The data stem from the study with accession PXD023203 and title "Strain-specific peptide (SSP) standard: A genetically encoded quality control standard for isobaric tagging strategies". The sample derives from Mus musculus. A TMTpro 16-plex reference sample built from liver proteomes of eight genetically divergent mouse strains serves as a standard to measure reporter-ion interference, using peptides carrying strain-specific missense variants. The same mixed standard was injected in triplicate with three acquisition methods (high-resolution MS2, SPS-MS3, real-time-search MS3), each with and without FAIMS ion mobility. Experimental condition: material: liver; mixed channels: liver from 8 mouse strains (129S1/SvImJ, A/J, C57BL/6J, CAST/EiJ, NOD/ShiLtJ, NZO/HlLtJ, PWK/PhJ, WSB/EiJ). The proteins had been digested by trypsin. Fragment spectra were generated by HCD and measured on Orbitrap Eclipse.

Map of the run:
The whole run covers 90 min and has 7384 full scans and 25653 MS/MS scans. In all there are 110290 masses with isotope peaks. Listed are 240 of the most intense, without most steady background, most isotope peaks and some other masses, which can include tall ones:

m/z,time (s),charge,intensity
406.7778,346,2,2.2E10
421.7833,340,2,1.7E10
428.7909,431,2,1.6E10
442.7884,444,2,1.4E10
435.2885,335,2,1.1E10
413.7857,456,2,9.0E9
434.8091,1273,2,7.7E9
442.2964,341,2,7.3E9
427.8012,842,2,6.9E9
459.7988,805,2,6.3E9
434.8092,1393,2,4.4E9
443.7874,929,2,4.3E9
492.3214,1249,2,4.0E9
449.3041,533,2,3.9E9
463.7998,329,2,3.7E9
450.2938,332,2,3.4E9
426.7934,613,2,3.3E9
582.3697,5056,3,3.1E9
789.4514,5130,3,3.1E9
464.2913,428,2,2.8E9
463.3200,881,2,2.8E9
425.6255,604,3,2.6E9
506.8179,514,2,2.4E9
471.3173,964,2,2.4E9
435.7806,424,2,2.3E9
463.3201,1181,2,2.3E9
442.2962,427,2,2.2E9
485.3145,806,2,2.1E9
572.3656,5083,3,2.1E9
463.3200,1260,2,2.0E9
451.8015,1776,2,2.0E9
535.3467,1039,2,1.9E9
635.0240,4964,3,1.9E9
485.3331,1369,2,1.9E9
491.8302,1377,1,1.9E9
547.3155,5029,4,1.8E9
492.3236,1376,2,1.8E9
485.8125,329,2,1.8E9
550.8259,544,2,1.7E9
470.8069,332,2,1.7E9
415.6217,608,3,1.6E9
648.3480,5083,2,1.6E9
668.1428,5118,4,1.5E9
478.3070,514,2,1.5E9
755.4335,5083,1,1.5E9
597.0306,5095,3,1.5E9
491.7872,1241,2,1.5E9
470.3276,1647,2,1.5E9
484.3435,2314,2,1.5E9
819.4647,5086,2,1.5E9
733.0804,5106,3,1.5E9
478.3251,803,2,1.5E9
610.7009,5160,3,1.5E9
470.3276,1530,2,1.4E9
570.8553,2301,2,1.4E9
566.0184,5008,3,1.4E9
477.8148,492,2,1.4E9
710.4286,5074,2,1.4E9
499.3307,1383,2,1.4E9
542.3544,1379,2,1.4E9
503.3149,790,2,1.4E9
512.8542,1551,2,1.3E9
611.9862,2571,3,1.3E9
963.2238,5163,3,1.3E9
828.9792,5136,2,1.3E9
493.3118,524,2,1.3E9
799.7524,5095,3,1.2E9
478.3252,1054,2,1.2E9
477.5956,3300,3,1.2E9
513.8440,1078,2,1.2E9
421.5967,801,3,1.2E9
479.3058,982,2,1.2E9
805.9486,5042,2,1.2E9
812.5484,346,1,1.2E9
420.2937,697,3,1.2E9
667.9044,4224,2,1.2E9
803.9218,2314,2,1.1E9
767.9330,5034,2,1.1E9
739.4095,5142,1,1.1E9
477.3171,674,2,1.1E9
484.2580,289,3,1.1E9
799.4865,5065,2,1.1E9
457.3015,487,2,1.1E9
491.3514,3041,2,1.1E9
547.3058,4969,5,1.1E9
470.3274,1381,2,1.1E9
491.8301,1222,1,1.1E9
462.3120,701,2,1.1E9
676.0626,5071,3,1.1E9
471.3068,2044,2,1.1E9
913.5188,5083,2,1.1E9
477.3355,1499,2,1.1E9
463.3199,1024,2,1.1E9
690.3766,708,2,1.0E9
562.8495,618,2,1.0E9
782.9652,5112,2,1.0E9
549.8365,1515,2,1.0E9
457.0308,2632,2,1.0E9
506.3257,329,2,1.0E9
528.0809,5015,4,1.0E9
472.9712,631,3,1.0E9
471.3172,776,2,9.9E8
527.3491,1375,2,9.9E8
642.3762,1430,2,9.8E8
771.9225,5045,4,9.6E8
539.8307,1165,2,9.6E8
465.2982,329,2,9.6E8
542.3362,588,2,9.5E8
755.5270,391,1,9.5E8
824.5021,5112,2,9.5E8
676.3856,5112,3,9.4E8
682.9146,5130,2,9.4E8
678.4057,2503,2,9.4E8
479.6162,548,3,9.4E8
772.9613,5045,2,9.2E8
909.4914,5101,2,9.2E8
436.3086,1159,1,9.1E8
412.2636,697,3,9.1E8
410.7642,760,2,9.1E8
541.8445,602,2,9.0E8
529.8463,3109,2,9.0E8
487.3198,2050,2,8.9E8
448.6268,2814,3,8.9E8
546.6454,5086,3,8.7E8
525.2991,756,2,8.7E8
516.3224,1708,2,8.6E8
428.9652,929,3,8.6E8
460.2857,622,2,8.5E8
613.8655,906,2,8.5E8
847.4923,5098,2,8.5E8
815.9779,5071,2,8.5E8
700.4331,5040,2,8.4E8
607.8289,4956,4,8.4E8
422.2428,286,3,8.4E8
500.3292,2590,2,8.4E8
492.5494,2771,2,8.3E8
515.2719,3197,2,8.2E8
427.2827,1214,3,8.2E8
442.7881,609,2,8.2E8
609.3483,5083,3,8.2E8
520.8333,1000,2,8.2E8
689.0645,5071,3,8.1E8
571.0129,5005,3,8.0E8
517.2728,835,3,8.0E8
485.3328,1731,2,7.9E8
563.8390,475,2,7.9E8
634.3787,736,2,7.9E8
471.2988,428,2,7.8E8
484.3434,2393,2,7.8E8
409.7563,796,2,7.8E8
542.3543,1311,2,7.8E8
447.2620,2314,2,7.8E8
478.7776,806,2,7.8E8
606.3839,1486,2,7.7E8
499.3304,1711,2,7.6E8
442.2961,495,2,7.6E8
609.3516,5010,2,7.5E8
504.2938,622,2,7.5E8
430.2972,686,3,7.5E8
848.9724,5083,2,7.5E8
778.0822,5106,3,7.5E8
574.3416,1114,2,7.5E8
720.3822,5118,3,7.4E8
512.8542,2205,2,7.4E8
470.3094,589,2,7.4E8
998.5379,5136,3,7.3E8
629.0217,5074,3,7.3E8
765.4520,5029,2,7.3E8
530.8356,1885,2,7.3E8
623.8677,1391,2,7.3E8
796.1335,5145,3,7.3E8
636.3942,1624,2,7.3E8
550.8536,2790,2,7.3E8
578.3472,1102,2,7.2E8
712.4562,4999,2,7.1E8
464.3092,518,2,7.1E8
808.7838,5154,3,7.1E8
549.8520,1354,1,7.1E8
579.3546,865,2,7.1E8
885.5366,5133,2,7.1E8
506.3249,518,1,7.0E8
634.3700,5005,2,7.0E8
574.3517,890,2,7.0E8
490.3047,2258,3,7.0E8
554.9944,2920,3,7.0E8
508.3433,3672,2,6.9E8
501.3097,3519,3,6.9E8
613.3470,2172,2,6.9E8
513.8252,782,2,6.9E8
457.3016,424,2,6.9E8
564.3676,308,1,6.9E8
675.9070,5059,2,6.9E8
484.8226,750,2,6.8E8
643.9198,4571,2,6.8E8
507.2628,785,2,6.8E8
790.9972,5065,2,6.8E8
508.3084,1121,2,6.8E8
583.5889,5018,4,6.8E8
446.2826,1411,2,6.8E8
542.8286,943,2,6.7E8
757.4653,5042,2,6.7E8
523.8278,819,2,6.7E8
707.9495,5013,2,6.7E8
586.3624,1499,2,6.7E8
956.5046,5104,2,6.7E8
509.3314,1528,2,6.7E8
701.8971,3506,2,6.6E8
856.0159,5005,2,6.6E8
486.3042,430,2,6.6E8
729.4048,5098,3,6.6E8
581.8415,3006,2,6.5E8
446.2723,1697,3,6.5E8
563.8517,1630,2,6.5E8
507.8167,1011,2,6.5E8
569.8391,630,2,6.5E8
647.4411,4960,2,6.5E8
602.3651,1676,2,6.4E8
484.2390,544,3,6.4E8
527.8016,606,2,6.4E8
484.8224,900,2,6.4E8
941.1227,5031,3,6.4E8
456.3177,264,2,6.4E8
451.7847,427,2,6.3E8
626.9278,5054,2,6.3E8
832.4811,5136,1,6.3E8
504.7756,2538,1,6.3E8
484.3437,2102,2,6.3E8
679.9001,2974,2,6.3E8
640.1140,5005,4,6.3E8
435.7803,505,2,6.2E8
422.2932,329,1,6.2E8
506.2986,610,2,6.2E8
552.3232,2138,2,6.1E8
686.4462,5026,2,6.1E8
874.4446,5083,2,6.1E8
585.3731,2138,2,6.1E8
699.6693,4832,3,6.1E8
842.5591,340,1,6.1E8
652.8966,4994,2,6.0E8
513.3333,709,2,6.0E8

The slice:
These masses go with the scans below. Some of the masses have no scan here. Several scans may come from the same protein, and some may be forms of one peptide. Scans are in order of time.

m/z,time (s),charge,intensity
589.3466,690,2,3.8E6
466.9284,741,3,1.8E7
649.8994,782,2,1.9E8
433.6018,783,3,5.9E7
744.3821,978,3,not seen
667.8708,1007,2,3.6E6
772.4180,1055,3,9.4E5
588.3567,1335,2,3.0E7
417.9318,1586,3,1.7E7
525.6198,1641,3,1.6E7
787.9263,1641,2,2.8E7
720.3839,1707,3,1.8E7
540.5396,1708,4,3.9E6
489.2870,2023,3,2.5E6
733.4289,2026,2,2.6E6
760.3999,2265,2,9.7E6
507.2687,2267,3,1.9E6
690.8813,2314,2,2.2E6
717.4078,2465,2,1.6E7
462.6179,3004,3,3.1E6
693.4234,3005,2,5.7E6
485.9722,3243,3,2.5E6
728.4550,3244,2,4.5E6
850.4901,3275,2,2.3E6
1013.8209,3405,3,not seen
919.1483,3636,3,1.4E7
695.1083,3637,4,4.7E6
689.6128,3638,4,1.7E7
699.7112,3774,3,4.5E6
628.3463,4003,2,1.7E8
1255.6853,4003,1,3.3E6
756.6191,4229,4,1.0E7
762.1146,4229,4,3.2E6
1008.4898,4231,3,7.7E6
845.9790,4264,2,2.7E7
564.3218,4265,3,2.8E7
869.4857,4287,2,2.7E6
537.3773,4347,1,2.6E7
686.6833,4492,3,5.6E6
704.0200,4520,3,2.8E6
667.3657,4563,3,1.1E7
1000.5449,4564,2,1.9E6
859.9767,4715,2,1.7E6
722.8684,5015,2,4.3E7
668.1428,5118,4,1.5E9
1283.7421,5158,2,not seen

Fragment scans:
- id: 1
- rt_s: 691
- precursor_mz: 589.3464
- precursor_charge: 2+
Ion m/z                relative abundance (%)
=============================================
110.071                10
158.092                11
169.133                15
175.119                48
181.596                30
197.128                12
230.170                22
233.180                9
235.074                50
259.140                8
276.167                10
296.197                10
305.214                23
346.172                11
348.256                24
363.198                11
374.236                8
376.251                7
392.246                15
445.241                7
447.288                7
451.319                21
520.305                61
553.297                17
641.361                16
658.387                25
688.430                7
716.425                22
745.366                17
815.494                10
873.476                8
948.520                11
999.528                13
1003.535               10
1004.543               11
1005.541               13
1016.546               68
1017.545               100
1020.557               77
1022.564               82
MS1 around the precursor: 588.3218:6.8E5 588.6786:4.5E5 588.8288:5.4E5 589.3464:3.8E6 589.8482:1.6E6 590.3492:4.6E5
Candidate: [TMTpro]-SQPVVSTR
Confidence in the match: confident
Ions assigned: {"b2": 520.305, "y1": 175.119, "y6": 658.387, "whole tag": 305.214, "b4": 716.425, "y6-NH3": 641.361, "b1": 392.246, "y1-NH3": 158.092, "y3": 363.198, "y3-NH3": 346.172, "internal PVV": 296.197, "y2": 276.167, "b5": 815.494, "y2-NH3": 259.140, "y4-NH3": 445.241, "a4": 688.430}

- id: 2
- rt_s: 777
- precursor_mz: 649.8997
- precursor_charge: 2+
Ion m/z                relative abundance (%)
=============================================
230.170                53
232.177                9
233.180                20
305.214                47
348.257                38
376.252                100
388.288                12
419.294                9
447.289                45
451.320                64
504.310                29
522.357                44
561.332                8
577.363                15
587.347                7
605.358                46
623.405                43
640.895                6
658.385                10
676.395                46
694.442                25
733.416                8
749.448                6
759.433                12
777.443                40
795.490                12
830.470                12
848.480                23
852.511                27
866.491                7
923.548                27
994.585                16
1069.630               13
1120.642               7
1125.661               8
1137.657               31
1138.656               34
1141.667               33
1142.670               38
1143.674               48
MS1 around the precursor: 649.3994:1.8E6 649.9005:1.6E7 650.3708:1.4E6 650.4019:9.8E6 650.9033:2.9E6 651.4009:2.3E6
Candidate: [TMTpro]-AAGTATAK[TMTpro]
Confidence in the match: confident
Ions assigned: {"b1": 376.252, "y1": 451.320, "whole tag": 305.214, "b4": 605.358, "b5": 676.395, "b2": 447.289, "y2": 522.357, "y3": 623.405, "b6": 777.443, "a1": 348.257, "b3": 504.310, "y7": 923.548, "y6": 852.511, "y4": 694.442, "b7": 848.480, "a4": 577.363, "y5": 795.490, "b7-H2O": 830.470, "b6-H2O": 759.433, "b5-H2O": 658.385, "a2": 419.294, "b4-H2O": 587.347, "a6": 749.448, "prec-H2O++": 640.895}

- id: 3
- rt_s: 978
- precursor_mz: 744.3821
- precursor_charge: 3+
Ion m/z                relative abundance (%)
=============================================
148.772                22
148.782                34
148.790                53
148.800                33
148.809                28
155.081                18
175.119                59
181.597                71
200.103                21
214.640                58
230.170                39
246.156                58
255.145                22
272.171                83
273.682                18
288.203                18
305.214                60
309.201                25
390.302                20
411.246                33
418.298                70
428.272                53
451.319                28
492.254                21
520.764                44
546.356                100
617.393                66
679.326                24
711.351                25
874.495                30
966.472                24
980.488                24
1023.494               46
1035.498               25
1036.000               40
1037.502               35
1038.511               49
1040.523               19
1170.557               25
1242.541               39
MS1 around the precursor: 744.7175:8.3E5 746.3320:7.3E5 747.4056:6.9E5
Candidate: [TMTpro]-LQAQESTEGPGTGQDRPR
Confidence in the match: confident
Ions assigned: {"b2": 546.356, "y2": 272.171, "b1": 418.298, "b3": 617.393, "whole tag": 305.214, "y1": 175.119, "y3++": 214.640, "y3": 428.272, "y10-NH3": 1023.494, "y10++": 520.764, "y3-NH3": 411.246, "b5": 874.495, "y6-NH3": 711.351, "y13++": 679.326, "y9-NH3": 966.472, "b16++": 980.488, "y2-NH3": 255.145, "y9++": 492.254, "internal QA": 200.103, "a1": 390.302, "y10": 1040.523, "internal GP": 155.081}

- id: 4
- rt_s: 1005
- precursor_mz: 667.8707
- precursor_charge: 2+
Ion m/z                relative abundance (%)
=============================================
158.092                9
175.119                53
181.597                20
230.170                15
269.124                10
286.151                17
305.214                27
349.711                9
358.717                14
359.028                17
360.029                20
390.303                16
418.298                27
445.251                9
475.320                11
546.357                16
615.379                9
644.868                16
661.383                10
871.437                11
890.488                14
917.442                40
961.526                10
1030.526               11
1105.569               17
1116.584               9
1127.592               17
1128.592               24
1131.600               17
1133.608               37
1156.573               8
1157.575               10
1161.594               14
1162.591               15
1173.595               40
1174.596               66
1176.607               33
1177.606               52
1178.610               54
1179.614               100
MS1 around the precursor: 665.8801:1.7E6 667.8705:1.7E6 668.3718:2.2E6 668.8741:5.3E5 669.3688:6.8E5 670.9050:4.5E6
Candidate: [TMTpro]-IGAS[Formyl]TQAAQR
Confidence in the match: likely
Other candidates: [TMTpro]-IGAST[Formyl]QAAQR (unlikely)
The site of the modification is ambiguous.
Ions assigned, assuming the first: {"y1": 175.119, "y9": 917.442, "whole tag": 305.214, "b1": 418.298, "y2-NH3": 286.151, "a1": 390.303, "b3": 546.357, "b6": 890.488, "b2": 475.320, "b4": 661.383, "b7": 961.526, "y4": 445.251, "y1-NH3": 158.092}

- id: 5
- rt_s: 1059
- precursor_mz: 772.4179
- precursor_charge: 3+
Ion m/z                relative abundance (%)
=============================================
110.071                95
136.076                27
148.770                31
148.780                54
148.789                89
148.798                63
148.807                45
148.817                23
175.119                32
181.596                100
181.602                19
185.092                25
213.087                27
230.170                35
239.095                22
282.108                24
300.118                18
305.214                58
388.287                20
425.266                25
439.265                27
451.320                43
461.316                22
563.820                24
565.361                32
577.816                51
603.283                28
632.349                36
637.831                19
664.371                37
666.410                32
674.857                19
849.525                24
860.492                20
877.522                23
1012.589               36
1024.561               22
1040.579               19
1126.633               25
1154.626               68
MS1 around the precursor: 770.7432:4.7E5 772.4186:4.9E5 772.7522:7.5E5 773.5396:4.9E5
Candidate: [TMTpro]-RGYPVYNHTEQTNK[TMTpro]
Confidence in the match: confident
Ions assigned: {"Imm-H": 110.071, "b7": 1154.626, "whole tag": 305.214, "b7++": 577.816, "y1": 451.320, "b3-NH3": 664.371, "a6": 1012.589, "y2": 565.361, "y3": 666.410, "Imm-Y": 136.076, "b5++": 439.265, "a7": 1126.633, "a5": 849.525, "b5": 877.522, "b1": 461.316, "y6": 1024.561, "b5-NH3": 860.492, "b6": 1040.579, "b8-NH3++": 637.831}

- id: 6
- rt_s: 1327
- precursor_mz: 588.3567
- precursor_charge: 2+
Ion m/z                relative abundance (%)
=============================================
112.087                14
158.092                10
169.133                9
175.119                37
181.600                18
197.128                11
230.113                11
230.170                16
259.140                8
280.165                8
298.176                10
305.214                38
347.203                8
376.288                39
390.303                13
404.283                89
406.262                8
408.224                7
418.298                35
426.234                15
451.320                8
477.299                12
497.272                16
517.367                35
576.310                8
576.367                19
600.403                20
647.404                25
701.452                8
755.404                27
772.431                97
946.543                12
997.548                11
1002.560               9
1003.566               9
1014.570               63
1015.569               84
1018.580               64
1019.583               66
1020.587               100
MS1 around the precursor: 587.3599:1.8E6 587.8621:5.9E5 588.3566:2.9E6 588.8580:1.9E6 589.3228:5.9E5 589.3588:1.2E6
Candidate: [TMTpro]-VPVTQATR
Confidence in the match: confident
Ions assigned: {"y7": 772.431, "b1": 404.283, "a1": 376.288, "whole tag": 305.214, "y1": 175.119, "y7-NH3": 755.404, "b3": 600.403, "internal PVTQA": 497.272, "internal PVTQ": 426.234, "Imm-R-NH3": 112.087, "y1-NH3": 158.092, "internal PVT": 298.176, "b4": 701.452, "y2-NH3": 259.140, "internal PVT-H2O": 280.165, "y5": 576.310, "y3": 347.203}

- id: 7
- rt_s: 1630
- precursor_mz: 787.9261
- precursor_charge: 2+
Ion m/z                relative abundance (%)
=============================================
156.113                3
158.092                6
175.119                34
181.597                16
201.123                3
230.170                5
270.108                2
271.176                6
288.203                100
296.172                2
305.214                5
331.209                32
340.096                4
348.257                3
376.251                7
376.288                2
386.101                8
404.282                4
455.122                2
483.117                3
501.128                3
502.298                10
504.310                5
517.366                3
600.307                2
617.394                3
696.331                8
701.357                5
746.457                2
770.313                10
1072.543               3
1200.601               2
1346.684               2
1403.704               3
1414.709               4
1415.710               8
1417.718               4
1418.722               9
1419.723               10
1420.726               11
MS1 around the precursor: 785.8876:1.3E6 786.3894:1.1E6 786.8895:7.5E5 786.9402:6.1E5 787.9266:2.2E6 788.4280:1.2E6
Candidate: [TMTpro]-AQLQETGPDGVR
Confidence in the match: confident
Ions assigned: {"y1": 175.119, "y3": 331.209, "b1": 376.251, "y1-NH3": 158.092, "b2": 504.310, "whole tag": 305.214, "y7": 701.357, "a1": 348.257, "b3": 617.394, "internal GPD": 270.108, "y6": 600.307}

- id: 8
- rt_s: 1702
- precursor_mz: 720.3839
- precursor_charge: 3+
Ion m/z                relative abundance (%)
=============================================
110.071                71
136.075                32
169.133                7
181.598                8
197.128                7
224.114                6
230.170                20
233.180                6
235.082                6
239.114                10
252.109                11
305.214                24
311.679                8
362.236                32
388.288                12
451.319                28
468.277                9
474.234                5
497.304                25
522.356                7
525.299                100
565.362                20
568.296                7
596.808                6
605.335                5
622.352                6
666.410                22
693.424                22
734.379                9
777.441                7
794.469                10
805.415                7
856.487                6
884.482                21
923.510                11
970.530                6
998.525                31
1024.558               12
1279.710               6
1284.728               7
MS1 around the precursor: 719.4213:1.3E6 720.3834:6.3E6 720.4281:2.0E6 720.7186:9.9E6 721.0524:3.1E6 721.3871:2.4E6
Relative to scan 5, the neutral mass is about 156.10 Da lighter. Recurring here: scan 5's y1, y2, y3 and y6. Shifted by that mass: scan 5's b6 to 884.482 (b5 here), b7 to 998.525 (b6 here).
Candidate: [TMTpro]-GYPVYNHTEQTNK[TMTpro]
Confidence in the match: confident
Ions assigned: {"b2": 525.299, "Imm-H": 110.071, "Imm-Y": 136.075, "b1": 362.236, "b6": 998.525, "y1": 451.319, "a2": 497.304, "whole tag": 305.214, "y3": 666.410, "b5": 884.482, "y2": 565.362, "y6": 1024.558, "internal NH": 252.109, "y5": 923.510, "internal HT": 239.114, "y4": 794.469, "b7++": 568.296, "y4-NH3": 777.441, "internal PV-CO": 169.133, "internal PV": 197.128, "a6": 970.530, "b3": 622.352, "internal NH-CO": 224.114, "a5": 856.487, "internal PVYN": 474.234}

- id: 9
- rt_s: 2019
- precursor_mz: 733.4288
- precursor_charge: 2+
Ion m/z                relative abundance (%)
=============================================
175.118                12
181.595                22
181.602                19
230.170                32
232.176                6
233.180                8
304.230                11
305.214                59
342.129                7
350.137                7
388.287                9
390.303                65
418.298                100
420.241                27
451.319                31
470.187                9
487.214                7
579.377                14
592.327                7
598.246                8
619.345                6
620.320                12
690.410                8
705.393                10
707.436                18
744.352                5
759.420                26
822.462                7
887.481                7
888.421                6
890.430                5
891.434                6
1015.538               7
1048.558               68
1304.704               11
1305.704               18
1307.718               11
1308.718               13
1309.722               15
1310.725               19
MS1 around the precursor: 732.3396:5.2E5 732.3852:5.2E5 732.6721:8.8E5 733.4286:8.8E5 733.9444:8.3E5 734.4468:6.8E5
Candidate: [TMTpro]-LPEDQQK[TMTpro]
Confidence in the match: confident
Ions assigned: {"b1": 418.298, "y6": 1048.558, "a1": 390.303, "whole tag": 305.214, "y1": 451.319, "b4": 759.420, "y3": 707.436, "y2": 579.377, "internal PEDQ": 470.187, "y3-NH3": 690.410, "internal PEDQQ": 598.246, "b6": 1015.538, "internal PED": 342.129, "y4": 822.462, "b5": 887.481}

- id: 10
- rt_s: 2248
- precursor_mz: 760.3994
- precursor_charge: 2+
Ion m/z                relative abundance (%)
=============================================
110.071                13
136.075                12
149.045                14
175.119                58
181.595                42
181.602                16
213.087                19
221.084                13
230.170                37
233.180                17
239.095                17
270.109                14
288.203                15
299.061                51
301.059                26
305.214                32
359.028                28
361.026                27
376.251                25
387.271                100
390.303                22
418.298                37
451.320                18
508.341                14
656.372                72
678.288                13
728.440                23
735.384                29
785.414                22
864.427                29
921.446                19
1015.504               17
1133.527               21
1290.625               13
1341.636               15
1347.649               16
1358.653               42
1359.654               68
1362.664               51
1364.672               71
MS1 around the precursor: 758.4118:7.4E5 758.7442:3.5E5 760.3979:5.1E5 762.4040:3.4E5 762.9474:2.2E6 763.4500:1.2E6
Candidate: [TMTpro]-AETEEGPDVLR
Confidence in the match: confident
Ions assigned: {"y3": 387.271, "y6": 656.372, "y1": 175.119, "whole tag": 305.214, "b5": 864.427, "b4": 735.384, "b1": 376.251, "y7": 785.414, "b8": 1133.527, "b6": 921.446, "y9": 1015.504, "y2": 288.203, "internal GPD": 270.109}

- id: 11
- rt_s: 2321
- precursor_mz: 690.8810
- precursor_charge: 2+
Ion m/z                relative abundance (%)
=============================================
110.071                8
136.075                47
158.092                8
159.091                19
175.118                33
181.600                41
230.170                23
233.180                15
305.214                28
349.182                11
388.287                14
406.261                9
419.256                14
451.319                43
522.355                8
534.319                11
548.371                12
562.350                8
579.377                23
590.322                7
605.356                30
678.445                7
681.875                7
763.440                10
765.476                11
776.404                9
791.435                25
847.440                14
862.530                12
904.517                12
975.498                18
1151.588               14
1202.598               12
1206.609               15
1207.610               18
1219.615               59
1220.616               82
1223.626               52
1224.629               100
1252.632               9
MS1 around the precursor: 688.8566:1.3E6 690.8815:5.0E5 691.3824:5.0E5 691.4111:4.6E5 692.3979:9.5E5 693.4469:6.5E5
Candidate: [TMTpro]-TQAWLQSSR
Confidence in the match: confident
Ions assigned: {"y1": 175.118, "b3": 605.356, "whole tag": 305.214, "b4": 791.435, "Imm-W": 159.091, "y8": 975.498, "y7": 847.440, "b5": 904.517, "y3": 349.182, "b2": 534.319, "a4": 763.440, "b1": 406.261, "y6": 776.404, "y1-NH3": 158.092, "y5": 590.322, "prec-H2O++": 681.875}

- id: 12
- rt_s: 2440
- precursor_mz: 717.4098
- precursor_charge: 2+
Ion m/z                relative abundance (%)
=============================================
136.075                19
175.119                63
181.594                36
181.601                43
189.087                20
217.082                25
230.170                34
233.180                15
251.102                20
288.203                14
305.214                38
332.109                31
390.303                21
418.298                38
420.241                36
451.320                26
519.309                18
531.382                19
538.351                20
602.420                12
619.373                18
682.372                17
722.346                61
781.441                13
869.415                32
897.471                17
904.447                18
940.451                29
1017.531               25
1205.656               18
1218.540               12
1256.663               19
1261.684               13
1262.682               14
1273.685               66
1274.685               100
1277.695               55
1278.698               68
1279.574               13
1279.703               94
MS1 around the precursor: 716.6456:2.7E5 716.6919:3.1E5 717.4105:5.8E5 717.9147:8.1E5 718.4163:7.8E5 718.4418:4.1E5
Candidate: [TMTpro]-DVYVDSK[TMTpro]
Confidence in the match: probable
Ions assigned: {"whole tag": 305.214, "b1": 420.241, "y1": 451.320, "y2": 538.351, "Imm-Y": 136.075, "b2": 519.309, "b3": 682.372, "b4": 781.441}

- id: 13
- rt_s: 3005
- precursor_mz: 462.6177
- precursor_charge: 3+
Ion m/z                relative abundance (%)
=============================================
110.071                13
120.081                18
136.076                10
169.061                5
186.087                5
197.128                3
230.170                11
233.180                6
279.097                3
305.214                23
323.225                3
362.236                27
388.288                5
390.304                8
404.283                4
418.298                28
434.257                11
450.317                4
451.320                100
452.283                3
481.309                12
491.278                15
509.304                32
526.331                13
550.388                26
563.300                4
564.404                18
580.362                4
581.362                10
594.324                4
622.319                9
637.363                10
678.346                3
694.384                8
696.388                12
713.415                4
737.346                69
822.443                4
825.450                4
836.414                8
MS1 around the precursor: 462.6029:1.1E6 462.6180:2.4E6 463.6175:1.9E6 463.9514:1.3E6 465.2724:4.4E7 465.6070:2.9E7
Candidate: [TMTpro]-GFQGQLK[TMTpro]
Confidence in the match: confident
Ions assigned: {"y1": 451.320, "b2": 509.304, "b1": 362.236, "whole tag": 305.214, "Imm-F": 120.081, "y2": 564.404, "a2": 481.309, "b3": 637.363, "b4": 694.384, "internal QG": 186.087, "b5": 822.443}

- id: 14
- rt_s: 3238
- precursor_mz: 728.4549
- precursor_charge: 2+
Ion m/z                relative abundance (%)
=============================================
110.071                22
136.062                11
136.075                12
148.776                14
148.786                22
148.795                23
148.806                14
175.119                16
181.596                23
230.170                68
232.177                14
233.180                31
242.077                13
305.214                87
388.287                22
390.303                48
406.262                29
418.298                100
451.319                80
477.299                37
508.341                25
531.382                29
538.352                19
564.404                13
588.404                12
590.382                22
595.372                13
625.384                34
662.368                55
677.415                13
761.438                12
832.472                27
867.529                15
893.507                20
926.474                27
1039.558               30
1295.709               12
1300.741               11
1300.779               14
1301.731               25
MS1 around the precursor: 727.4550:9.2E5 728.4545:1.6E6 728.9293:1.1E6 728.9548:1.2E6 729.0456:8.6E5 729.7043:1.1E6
Candidate: [TMTpro]-TAISTNIK[TMTpro]
Confidence in the match: confident
Ions assigned: {"whole tag": 305.214, "y1": 451.319, "b2": 477.299, "b1": 406.262, "b3": 590.382, "y2": 564.404, "b4": 677.415}

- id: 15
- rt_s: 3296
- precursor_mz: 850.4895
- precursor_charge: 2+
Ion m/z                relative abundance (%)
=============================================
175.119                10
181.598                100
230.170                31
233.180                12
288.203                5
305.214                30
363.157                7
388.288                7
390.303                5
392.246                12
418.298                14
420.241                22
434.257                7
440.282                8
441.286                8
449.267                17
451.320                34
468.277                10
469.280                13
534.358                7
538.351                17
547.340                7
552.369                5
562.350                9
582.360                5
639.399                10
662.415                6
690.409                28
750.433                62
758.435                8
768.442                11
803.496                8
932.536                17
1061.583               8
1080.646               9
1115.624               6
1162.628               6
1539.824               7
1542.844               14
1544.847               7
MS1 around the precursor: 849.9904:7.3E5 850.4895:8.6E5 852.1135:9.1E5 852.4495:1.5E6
Candidate: [TMTpro]-SGLQLEETSK[TMTpro]
Confidence in the match: confident
Ions assigned: {"y4-H2O": 750.433, "y1": 451.320, "whole tag": 305.214, "b4": 690.409, "b6": 932.536, "b2": 449.267, "y2": 538.351, "b1": 392.246, "y4": 768.442, "y3": 639.399, "b3": 562.350, "b5": 803.496, "b7": 1061.583, "a3": 534.358, "a4": 662.415, "b8": 1162.628}

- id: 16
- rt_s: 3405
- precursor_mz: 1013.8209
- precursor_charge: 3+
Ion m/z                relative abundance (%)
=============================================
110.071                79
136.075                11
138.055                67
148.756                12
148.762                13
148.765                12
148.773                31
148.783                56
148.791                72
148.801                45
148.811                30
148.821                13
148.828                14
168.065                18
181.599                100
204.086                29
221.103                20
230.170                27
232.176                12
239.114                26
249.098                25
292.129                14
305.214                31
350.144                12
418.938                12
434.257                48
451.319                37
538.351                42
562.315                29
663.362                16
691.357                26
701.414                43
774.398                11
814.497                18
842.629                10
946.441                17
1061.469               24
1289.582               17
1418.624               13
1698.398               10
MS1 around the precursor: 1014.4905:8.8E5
Candidate: [TMTpro]-EQEM[Oxidation]GDDLDQHTNTYQIYSK[TMTpro]
Confidence in the match: probable
Ions assigned: {"Imm-H": 110.071, "b1": 434.257, "y3": 701.414, "y2": 538.351, "y1": 451.319, "whole tag": 305.214, "b2": 562.315, "b3": 691.357, "b7-CH4SO": 1061.469, "y4": 814.497, "b6-CH4SO": 946.441, "b9-CH4SO": 1289.582, "a3": 663.362, "b4-CH4SO": 774.398, "Imm-Y": 136.075}

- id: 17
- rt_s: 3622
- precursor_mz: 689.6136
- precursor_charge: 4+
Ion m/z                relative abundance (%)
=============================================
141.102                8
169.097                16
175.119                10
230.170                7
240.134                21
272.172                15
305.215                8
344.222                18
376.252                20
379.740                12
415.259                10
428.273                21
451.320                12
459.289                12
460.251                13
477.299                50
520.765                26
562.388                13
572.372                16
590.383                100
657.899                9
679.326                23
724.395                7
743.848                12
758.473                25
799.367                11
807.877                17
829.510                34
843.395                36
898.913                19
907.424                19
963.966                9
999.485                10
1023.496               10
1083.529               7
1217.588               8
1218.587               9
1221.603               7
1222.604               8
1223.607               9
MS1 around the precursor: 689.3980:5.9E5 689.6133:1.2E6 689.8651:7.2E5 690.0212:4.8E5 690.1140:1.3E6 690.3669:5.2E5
Relative to scan 3, the neutral mass is about 524.30 Da heavier. The peaks in common include that scan's y1, y2, y3, y10++ and y13++.
Candidate: [TMTpro]-ATIPAALQAQESTEGPGTGQDRPR
Confidence in the match: confident
Ions assigned: {"b3": 590.383, "b2": 477.299, "y16++": 843.395, "b6": 829.510, "y10++": 520.765, "b5": 758.473, "y13++": 679.326, "internal PAA": 240.134, "y3": 428.273, "b1": 376.252, "y17++": 907.424, "y17-NH3++": 898.913, "y15++": 807.877, "internal PA": 169.097, "b3-H2O": 572.372, "y2": 272.172, "a3": 562.388, "y14++": 743.848, "b2-H2O": 459.289, "y15-NH3++": 799.367, "y1": 175.119, "y10-NH3": 1023.496, "y19++": 999.485, "y18++": 963.966, "whole tag": 305.215, "internal PA-CO": 141.102, "y21++": 1083.529}

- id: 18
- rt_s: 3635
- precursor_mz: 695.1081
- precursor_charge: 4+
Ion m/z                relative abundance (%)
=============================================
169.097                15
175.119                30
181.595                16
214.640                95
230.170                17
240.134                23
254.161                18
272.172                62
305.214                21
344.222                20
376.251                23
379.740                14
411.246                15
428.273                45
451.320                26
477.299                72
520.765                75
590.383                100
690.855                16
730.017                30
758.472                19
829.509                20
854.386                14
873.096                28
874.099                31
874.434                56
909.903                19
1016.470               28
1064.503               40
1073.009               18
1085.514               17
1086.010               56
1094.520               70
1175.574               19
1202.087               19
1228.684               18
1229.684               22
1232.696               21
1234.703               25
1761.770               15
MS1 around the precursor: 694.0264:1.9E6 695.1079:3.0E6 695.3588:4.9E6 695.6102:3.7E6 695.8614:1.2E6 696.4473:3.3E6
Candidate: [TMTpro]-ATIPAALQAQESTEGPGTGQDRPR with a sodium ion in place of a proton (+21.982 Da) (unlocalised)
Confidence in the match: possible
Ions assigned: {"b3": 590.383, "y3++": 214.640, "y10++": 520.765, "b2": 477.299, "y21++": 1094.520, "y2": 272.172, "y21-NH3++": 1086.010, "y3": 428.273, "y1": 175.119, "y21+++": 730.017, "b1": 376.251, "internal PAA": 240.134, "whole tag": 305.214, "b6": 829.509, "b5": 758.472, "y17-NH3++": 909.903, "y2-H2O": 254.161, "y21-H2O++": 1085.514, "prec-NH3++++": 690.855, "y3-NH3": 411.246, "internal PA": 169.097, "y16++": 854.386}

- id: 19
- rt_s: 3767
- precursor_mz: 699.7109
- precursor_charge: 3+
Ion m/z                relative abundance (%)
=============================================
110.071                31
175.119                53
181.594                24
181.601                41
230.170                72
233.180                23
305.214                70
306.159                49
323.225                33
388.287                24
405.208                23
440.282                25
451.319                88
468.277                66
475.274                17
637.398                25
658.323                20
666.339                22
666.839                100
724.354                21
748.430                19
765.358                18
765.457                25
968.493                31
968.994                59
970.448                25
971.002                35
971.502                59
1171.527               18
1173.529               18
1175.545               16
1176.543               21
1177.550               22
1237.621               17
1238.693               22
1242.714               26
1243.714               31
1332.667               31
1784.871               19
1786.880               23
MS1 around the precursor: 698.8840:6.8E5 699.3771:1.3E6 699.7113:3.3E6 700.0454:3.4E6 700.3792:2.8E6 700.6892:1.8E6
Candidate: [TMTpro]-YPIRDHMDQWK[TMTpro]
Confidence in the match: confident
Ions assigned: {"b8++": 666.839, "y1": 451.319, "whole tag": 305.214, "b1": 468.277, "Imm-H": 110.071, "b8": 1332.667, "y3": 765.457, "a1": 440.282, "y2": 637.398, "b8-NH3++": 658.323, "y3-NH3": 748.430, "b5++": 475.274}

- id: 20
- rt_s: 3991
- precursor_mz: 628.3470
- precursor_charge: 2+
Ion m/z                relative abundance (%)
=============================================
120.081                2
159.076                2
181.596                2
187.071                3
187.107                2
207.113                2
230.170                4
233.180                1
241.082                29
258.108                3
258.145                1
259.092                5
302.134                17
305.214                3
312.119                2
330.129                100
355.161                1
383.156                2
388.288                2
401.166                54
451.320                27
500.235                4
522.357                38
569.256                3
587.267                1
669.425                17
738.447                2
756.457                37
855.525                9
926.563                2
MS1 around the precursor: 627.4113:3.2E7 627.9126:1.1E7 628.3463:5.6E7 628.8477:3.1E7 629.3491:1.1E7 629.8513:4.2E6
Candidate: [Acetyl]-TDAAVSFAK[TMTpro]
Confidence in the match: confident
Ions assigned: {"b3": 330.129, "b4": 401.166, "y2": 522.357, "y4": 756.457, "b2-H2O": 241.082, "y1": 451.320, "a3": 302.134, "y3": 669.425, "y5": 855.525, "b2": 259.092, "b5": 500.235, "b6-H2O": 569.256, "whole tag": 305.214, "internal DAA": 258.108, "internal DA": 187.071, "b4-H2O": 383.156, "b3-H2O": 312.119, "y4-H2O": 738.447, "y6": 926.563, "internal VS": 187.107, "internal DA-CO": 159.076, "Imm-F": 120.081, "b6": 587.267, "internal AVS": 258.145}

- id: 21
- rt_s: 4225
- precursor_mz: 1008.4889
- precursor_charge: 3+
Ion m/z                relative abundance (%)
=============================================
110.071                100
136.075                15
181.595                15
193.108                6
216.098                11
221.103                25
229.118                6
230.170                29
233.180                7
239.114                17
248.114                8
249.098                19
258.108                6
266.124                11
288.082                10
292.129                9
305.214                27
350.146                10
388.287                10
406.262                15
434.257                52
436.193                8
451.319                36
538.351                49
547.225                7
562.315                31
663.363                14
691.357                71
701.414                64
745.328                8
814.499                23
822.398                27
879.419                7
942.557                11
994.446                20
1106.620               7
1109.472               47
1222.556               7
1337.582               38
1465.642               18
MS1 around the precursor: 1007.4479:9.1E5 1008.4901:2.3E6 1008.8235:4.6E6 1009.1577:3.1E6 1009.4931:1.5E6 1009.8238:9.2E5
Relative to scan 16, this peptide measures about 16.00 Da lighter. The peaks in common include scan 16's b1, b2, b3, y1, y2, y3 and y4.
Candidate: [TMTpro]-EQEMGDDLDQHTNTYQIYSK[TMTpro]
Confidence in the match: confident
Ions assigned: {"Imm-H": 110.071, "b3": 691.357, "y3": 701.414, "b1": 434.257, "y2": 538.351, "b7": 1109.472, "b9": 1337.582, "y1": 451.319, "b2": 562.315, "whole tag": 305.214, "b4": 822.398, "internal HT-H2O": 221.103, "y4": 814.499, "b6": 994.446, "b10": 1465.642, "internal HT": 239.114, "a1": 406.262, "Imm-Y": 136.075, "a3": 663.363, "internal TN": 216.098, "internal QH": 266.124, "y5": 942.557, "internal GDD": 288.082, "internal YQ": 292.129, "b8": 1222.556, "b5": 879.419, "internal DL": 229.118, "internal QE": 258.108}

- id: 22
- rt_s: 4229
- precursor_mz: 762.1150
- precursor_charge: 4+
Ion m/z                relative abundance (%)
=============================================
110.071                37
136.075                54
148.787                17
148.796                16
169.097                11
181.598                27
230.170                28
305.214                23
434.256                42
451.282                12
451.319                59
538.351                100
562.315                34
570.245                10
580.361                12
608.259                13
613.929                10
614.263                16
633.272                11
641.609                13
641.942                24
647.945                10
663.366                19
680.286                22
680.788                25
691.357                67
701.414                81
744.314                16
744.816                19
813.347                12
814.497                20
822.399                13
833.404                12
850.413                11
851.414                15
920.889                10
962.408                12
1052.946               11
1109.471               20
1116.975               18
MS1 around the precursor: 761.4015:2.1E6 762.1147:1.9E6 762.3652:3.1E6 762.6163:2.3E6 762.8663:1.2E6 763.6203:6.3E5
Candidate: [TMTpro]-EQEMGDDLDQHTNTYQIYSK[TMTpro] plus a sodium ion in place of a proton (+21.982 Da), site not determined
Confidence in the match: possible
Ions assigned: {"y2": 538.351, "y3": 701.414, "b3": 691.357, "y1": 451.319, "Imm-Y": 136.075, "b1": 434.256, "Imm-H": 110.071, "b2": 562.315, "whole tag": 305.214, "b7": 1109.471, "y4": 814.497, "a3": 663.366, "b4": 822.399, "b14-NH3++": 962.408}

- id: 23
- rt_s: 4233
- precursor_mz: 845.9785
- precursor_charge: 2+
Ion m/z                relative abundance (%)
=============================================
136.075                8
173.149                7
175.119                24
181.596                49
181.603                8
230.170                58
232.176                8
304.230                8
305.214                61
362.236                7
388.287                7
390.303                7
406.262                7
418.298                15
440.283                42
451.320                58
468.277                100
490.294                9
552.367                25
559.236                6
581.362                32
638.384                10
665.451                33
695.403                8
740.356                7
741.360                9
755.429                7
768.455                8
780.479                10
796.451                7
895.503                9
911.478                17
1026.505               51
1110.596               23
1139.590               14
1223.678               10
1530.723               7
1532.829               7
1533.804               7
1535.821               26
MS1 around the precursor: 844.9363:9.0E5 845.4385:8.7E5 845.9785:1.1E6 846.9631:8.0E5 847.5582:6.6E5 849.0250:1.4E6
Candidate: [TMTpro]-YLGGTDDLTK[TMTpro]
Confidence in the match: confident
Ions assigned: {"b1": 468.277, "whole tag": 305.214, "y1": 451.320, "b7": 1026.505, "a1": 440.283, "y3": 665.451, "b2": 581.362, "y2": 552.367, "y8": 1110.596, "b6": 911.478, "b8": 1139.590, "b3": 638.384, "y4": 780.479, "y9": 1223.678, "y5": 895.503, "b4": 695.403, "Imm-Y": 136.075, "a5": 768.455, "b5": 796.451}

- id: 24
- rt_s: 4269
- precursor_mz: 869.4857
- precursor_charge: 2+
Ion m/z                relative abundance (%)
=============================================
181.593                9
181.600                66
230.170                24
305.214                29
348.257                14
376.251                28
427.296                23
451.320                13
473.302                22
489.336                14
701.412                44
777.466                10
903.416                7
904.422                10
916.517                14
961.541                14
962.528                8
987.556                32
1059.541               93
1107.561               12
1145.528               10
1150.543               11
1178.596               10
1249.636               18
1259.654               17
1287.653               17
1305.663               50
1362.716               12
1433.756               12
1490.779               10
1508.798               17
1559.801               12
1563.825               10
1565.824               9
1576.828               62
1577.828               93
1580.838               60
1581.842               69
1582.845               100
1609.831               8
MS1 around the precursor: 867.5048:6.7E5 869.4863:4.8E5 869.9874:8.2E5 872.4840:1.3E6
Candidate: [TMTpro]-ALAAAGYDVEK[TMTpro] + a sodium ion in place of a proton (+21.982 Da) (site open)
Confidence in the match: probable
Ions assigned: {"y3": 701.412, "whole tag": 305.214, "b1": 376.251, "y9": 1249.636, "a10": 1259.654, "b10": 1287.653, "a1": 348.257, "b2": 489.336, "y1": 451.320, "y7": 1107.561, "y10": 1362.716, "y8": 1178.596}

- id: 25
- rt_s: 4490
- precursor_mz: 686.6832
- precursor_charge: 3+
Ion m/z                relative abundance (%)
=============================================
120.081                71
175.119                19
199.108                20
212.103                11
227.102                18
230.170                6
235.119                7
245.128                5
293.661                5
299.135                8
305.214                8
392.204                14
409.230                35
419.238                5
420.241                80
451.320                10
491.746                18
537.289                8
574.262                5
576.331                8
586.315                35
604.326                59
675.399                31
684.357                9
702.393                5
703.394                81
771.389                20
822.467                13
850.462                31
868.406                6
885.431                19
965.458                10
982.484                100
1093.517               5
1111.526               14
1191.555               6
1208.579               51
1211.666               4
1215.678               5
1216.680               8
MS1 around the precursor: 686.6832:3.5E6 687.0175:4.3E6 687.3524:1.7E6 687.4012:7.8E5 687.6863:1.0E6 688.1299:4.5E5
Candidate: [TMTpro]-DPSVFPEPNSFQPHR
Confidence in the match: confident
Ions assigned: {"y8": 982.484, "b4": 703.394, "b1": 420.241, "Imm-F": 120.081, "b3": 604.326, "y10": 1208.579, "b3-H2O": 586.315, "y3": 409.230, "b5": 850.462, "a4": 675.399, "y6": 771.389, "internal PE-CO": 199.108, "y1": 175.119, "y7": 885.431, "internal PE": 227.102, "y8++": 491.746, "y3-NH3": 392.204, "y9": 1111.526, "a5": 822.467, "internal PN": 212.103, "y8-NH3": 965.458, "y5": 684.357, "a3": 576.331, "internal PNS": 299.135, "whole tag": 305.214, "y4": 537.289, "internal PH": 235.119, "y7-NH3": 868.406, "y10-NH3": 1191.555, "internal PNSFQ": 574.262, "internal FP": 245.128, "y9-H2O": 1093.517}

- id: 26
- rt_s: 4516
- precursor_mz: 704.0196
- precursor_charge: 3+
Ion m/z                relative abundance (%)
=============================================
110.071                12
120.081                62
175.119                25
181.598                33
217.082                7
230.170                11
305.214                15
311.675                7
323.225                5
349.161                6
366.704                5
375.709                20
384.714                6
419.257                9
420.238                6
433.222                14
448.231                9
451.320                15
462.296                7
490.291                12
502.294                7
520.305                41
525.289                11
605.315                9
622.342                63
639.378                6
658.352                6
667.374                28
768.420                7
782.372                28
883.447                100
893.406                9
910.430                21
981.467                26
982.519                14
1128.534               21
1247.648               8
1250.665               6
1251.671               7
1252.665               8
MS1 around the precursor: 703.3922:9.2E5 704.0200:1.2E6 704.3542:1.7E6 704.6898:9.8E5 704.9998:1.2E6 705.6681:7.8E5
Candidate: [TMTpro]-GGTFTDVFAQC[Carbamidomethyl]PGGHVR
Confidence in the match: confident
Ions assigned: {"b6": 883.447, "y6": 622.342, "Imm-F": 120.081, "b3": 520.305, "b4": 667.374, "y7": 782.372, "y9": 981.467, "y1": 175.119, "y8": 910.430, "y10": 1128.534, "whole tag": 305.214, "b7": 982.519, "Imm-H": 110.071, "y5": 525.289, "y6-NH3": 605.315, "b2": 419.257, "y8-NH3": 893.406, "internal PGGHV": 448.231, "b3-H2O": 502.294, "y6++": 311.675, "internal TD": 217.082, "b5": 768.420, "internal PGGH": 349.161, "a4": 639.378}

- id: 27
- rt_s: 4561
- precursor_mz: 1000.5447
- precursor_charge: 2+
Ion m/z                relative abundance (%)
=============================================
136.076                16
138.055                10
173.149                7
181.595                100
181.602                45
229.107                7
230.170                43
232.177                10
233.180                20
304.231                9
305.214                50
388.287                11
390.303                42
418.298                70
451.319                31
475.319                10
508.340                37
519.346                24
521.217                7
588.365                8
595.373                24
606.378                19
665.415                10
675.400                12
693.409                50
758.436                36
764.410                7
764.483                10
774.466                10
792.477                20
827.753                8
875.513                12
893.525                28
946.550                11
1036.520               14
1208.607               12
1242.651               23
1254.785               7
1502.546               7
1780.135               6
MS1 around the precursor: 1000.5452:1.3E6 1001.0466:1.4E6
Candidate: [TMTpro]-LTSSVTAYDYSGK[TMTpro]
Confidence in the match: confident
Ions assigned: {"b1": 418.298, "whole tag": 305.214, "b4": 693.409, "a1": 390.303, "y2": 508.340, "y4": 758.436, "y1": 451.319, "b6": 893.525, "b2": 519.346, "y3": 595.373, "b9": 1242.651, "b5": 792.477, "b3": 606.378, "Imm-Y": 136.076, "y6": 1036.520, "b4-H2O": 675.400, "b6-H2O": 875.513, "y8": 1208.607, "b7-H2O": 946.550, "b5-H2O": 774.466, "a4": 665.415, "a5": 764.483, "b3-H2O": 588.365}

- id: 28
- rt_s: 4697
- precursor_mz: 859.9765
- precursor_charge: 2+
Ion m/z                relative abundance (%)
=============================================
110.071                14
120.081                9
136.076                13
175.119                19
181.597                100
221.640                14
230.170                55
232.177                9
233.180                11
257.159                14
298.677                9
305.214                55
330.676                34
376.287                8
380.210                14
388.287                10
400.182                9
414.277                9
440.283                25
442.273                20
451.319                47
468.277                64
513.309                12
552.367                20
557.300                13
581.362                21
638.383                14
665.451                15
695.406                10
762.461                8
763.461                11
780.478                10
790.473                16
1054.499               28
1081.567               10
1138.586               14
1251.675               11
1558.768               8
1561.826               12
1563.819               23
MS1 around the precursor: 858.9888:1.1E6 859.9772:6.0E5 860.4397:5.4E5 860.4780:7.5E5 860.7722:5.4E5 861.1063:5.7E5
Relative to scan 23, this peptide measures about 28.00 Da heavier. Recurring here: scan 23's b1, b2, b3, b4, y1, y2, y3 and y4. Moved by the same mass: that scan's b7 to 1054.499, y8 to 1138.586, y9 to 1251.675.
Candidate: [TMTpro]-YLGGT[Formyl]DDLTK[TMTpro]
Confidence in the match: probable
Ions assigned: {"b1": 468.277, "whole tag": 305.214, "y1": 451.319, "b7": 1054.499, "a1": 440.283, "b2": 581.362, "y2": 552.367, "y3": 665.451, "y8": 1138.586, "b3": 638.383, "Imm-Y": 136.076, "y9": 1251.675, "y4": 780.478, "y7": 1081.567, "b4": 695.406, "y4-H2O": 762.461}

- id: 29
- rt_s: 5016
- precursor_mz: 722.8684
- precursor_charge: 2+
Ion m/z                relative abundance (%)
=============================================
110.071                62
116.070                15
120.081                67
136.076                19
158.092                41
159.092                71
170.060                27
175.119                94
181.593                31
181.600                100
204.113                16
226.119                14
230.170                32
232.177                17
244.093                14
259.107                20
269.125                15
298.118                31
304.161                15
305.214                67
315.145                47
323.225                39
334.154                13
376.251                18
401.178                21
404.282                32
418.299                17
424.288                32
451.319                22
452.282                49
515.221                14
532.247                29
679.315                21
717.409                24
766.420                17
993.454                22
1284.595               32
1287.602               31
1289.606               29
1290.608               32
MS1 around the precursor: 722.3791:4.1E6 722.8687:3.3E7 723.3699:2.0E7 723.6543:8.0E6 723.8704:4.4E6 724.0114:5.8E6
Candidate: [TMTpro]-FWQFGGNER
Confidence in the match: confident
Ions assigned: {"y1": 175.119, "Imm-W": 159.092, "whole tag": 305.214, "Imm-F": 120.081, "b1": 452.282, "y1-NH3": 158.092, "a1": 424.288, "y5": 532.247, "y8": 993.454, "y3-NH3": 401.178, "y6": 679.315, "b3": 766.420, "y2": 304.161, "y5-NH3": 515.221}

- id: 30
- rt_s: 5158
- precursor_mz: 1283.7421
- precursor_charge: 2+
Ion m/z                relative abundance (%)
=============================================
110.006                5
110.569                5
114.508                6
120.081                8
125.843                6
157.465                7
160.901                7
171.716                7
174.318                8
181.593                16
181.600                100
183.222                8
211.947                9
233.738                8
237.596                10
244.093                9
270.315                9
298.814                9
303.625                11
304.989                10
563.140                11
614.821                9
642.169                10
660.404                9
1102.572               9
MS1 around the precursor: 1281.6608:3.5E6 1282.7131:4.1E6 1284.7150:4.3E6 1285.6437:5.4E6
Candidate: unidentified

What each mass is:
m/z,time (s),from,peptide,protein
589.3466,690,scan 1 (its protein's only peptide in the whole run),[TMTpro]-SQPVVSTR,Fam114a2 (rests on one peptide)
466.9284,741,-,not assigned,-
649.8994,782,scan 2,[TMTpro]-AAGTATAK[TMTpro],H1-4
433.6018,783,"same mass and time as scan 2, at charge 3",[TMTpro]-AAGTATAK[TMTpro],H1-4
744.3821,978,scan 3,[TMTpro]-LQAQESTEGPGTGQDRPR,Cyp27a1
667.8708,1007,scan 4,[TMTpro]-IGAS[Formyl]TQAAQR (site uncertain),Ces1d
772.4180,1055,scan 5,[TMTpro]-RGYPVYNHTEQTNK[TMTpro],Gm4952
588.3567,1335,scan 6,[TMTpro]-VPVTQATR,Sec23a
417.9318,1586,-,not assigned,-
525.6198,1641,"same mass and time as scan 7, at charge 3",[TMTpro]-AQLQETGPDGVR,Cyp27a1
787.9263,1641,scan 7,[TMTpro]-AQLQETGPDGVR,Cyp27a1
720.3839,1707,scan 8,[TMTpro]-GYPVYNHTEQTNK[TMTpro],Gm4952
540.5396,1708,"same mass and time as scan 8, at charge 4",[TMTpro]-GYPVYNHTEQTNK[TMTpro],Gm4952
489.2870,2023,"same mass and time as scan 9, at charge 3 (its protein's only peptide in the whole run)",[TMTpro]-LPEDQQK[TMTpro],Ugt3a1 (rests on one peptide)
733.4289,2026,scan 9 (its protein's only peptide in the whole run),[TMTpro]-LPEDQQK[TMTpro],Ugt3a1 (rests on one peptide)
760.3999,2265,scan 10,[TMTpro]-AETEEGPDVLR,Sec23a
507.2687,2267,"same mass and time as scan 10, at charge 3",[TMTpro]-AETEEGPDVLR,Sec23a
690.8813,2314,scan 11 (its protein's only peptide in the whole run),[TMTpro]-TQAWLQSSR,Apoc4 (rests on one peptide)
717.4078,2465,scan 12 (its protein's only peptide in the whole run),[TMTpro]-DVYVDSK[TMTpro],Ndufaf4 (rests on one peptide)
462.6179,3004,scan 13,[TMTpro]-GFQGQLK[TMTpro],Oplah
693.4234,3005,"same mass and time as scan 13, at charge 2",[TMTpro]-GFQGQLK[TMTpro],Oplah
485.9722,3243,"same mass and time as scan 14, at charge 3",[TMTpro]-TAISTNIK[TMTpro],Oplah
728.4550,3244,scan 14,[TMTpro]-TAISTNIK[TMTpro],Oplah
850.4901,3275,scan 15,[TMTpro]-SGLQLEETSK[TMTpro],Oplah
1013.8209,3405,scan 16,[TMTpro]-EQEM[Oxidation]GDDLDQHTNTYQIYSK[TMTpro],Gm4952
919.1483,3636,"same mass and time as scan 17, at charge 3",[TMTpro]-ATIPAALQAQESTEGPGTGQDRPR,Cyp27a1
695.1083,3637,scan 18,"[TMTpro]-ATIPAALQAQESTEGPGTGQDRPR, carrying a sodium ion in place of a proton (+21.982 Da) at an undetermined site (only a guess)","Cyp27a1, if the peptide is right"
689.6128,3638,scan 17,[TMTpro]-ATIPAALQAQESTEGPGTGQDRPR,Cyp27a1
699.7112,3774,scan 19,[TMTpro]-YPIRDHMDQWK[TMTpro],Cyp27a1
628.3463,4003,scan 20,[Acetyl]-TDAAVSFAK[TMTpro],Slc25a5
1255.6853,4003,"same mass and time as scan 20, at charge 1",[Acetyl]-TDAAVSFAK[TMTpro],Slc25a5
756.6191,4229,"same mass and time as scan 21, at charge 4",[TMTpro]-EQEMGDDLDQHTNTYQIYSK[TMTpro],Gm4952
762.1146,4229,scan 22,[TMTpro]-EQEMGDDLDQHTNTYQIYSK[TMTpro] with a sodium ion in place of a proton (+21.982 Da) (unlocalised) (only a guess),"Gm4952, if the peptide is right"
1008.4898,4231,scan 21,[TMTpro]-EQEMGDDLDQHTNTYQIYSK[TMTpro],Gm4952
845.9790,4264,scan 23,[TMTpro]-YLGGTDDLTK[TMTpro],Ces1d
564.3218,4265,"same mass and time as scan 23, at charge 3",[TMTpro]-YLGGTDDLTK[TMTpro],Ces1d
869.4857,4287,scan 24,[TMTpro]-ALAAAGYDVEK[TMTpro] + a sodium ion in place of a proton (+21.982 Da) (site open),H1-4 (or a close relative)
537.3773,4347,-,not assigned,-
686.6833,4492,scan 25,[TMTpro]-DPSVFPEPNSFQPHR,Cyp27a1
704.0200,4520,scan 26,[TMTpro]-GGTFTDVFAQC[Carbamidomethyl]PGGHVR,Oplah
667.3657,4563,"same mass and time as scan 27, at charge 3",[TMTpro]-LTSSVTAYDYSGK[TMTpro],Cox7a2l
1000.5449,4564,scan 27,[TMTpro]-LTSSVTAYDYSGK[TMTpro],Cox7a2l
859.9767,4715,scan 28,[TMTpro]-YLGGT[Formyl]DDLTK[TMTpro],Ces1d
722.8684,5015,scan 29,[TMTpro]-FWQFGGNER,Gm4952
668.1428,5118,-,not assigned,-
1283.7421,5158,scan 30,not assigned,-

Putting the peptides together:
- Scans 2 and 24: 2 peptides of Histone H1.4 (H1-4, P43274). These scans cover residues 65-75 and 141-148 of its 219 residues. 1 of the peptides could also come from a close relative.
- Scans 3, 7, 17, 19 and 25: 5 peptides of Sterol 26-hydroxylase, mitochondrial (Cyp27a1, Q9DBG1). These scans cover residues 32-55, 126-136, 297-308 and 437-451 of its 533 residues. Scan 18 may belong here too.
- Scans 4, 23 and 28: 2 peptides of Carboxylesterase 1D (Ces1d, Q8VCT4). These scans cover residues 401-410 and 527-536 of its 565 residues.
- Scans 5, 8, 16, 21 and 29: 4 peptides of Glycine N-acyltransferase-like protein (Gm4952, Q5FW57). These scans cover residues 61-80, 184-192 and 257-270 of its 296 residues. Scan 22 may belong here too.
- Scans 6 and 10: 2 peptides of Protein transport protein Sec23A (Sec23a, Q01405). These scans cover residues 209-216 and 534-544 of its 765 residues.
- Scans 13, 14, 15 and 26: 4 peptides of 5-oxoprolinase (Oplah, Q8K010). These scans cover residues 15-31, 255-261, 642-651 and 759-766 of its 1288 residues.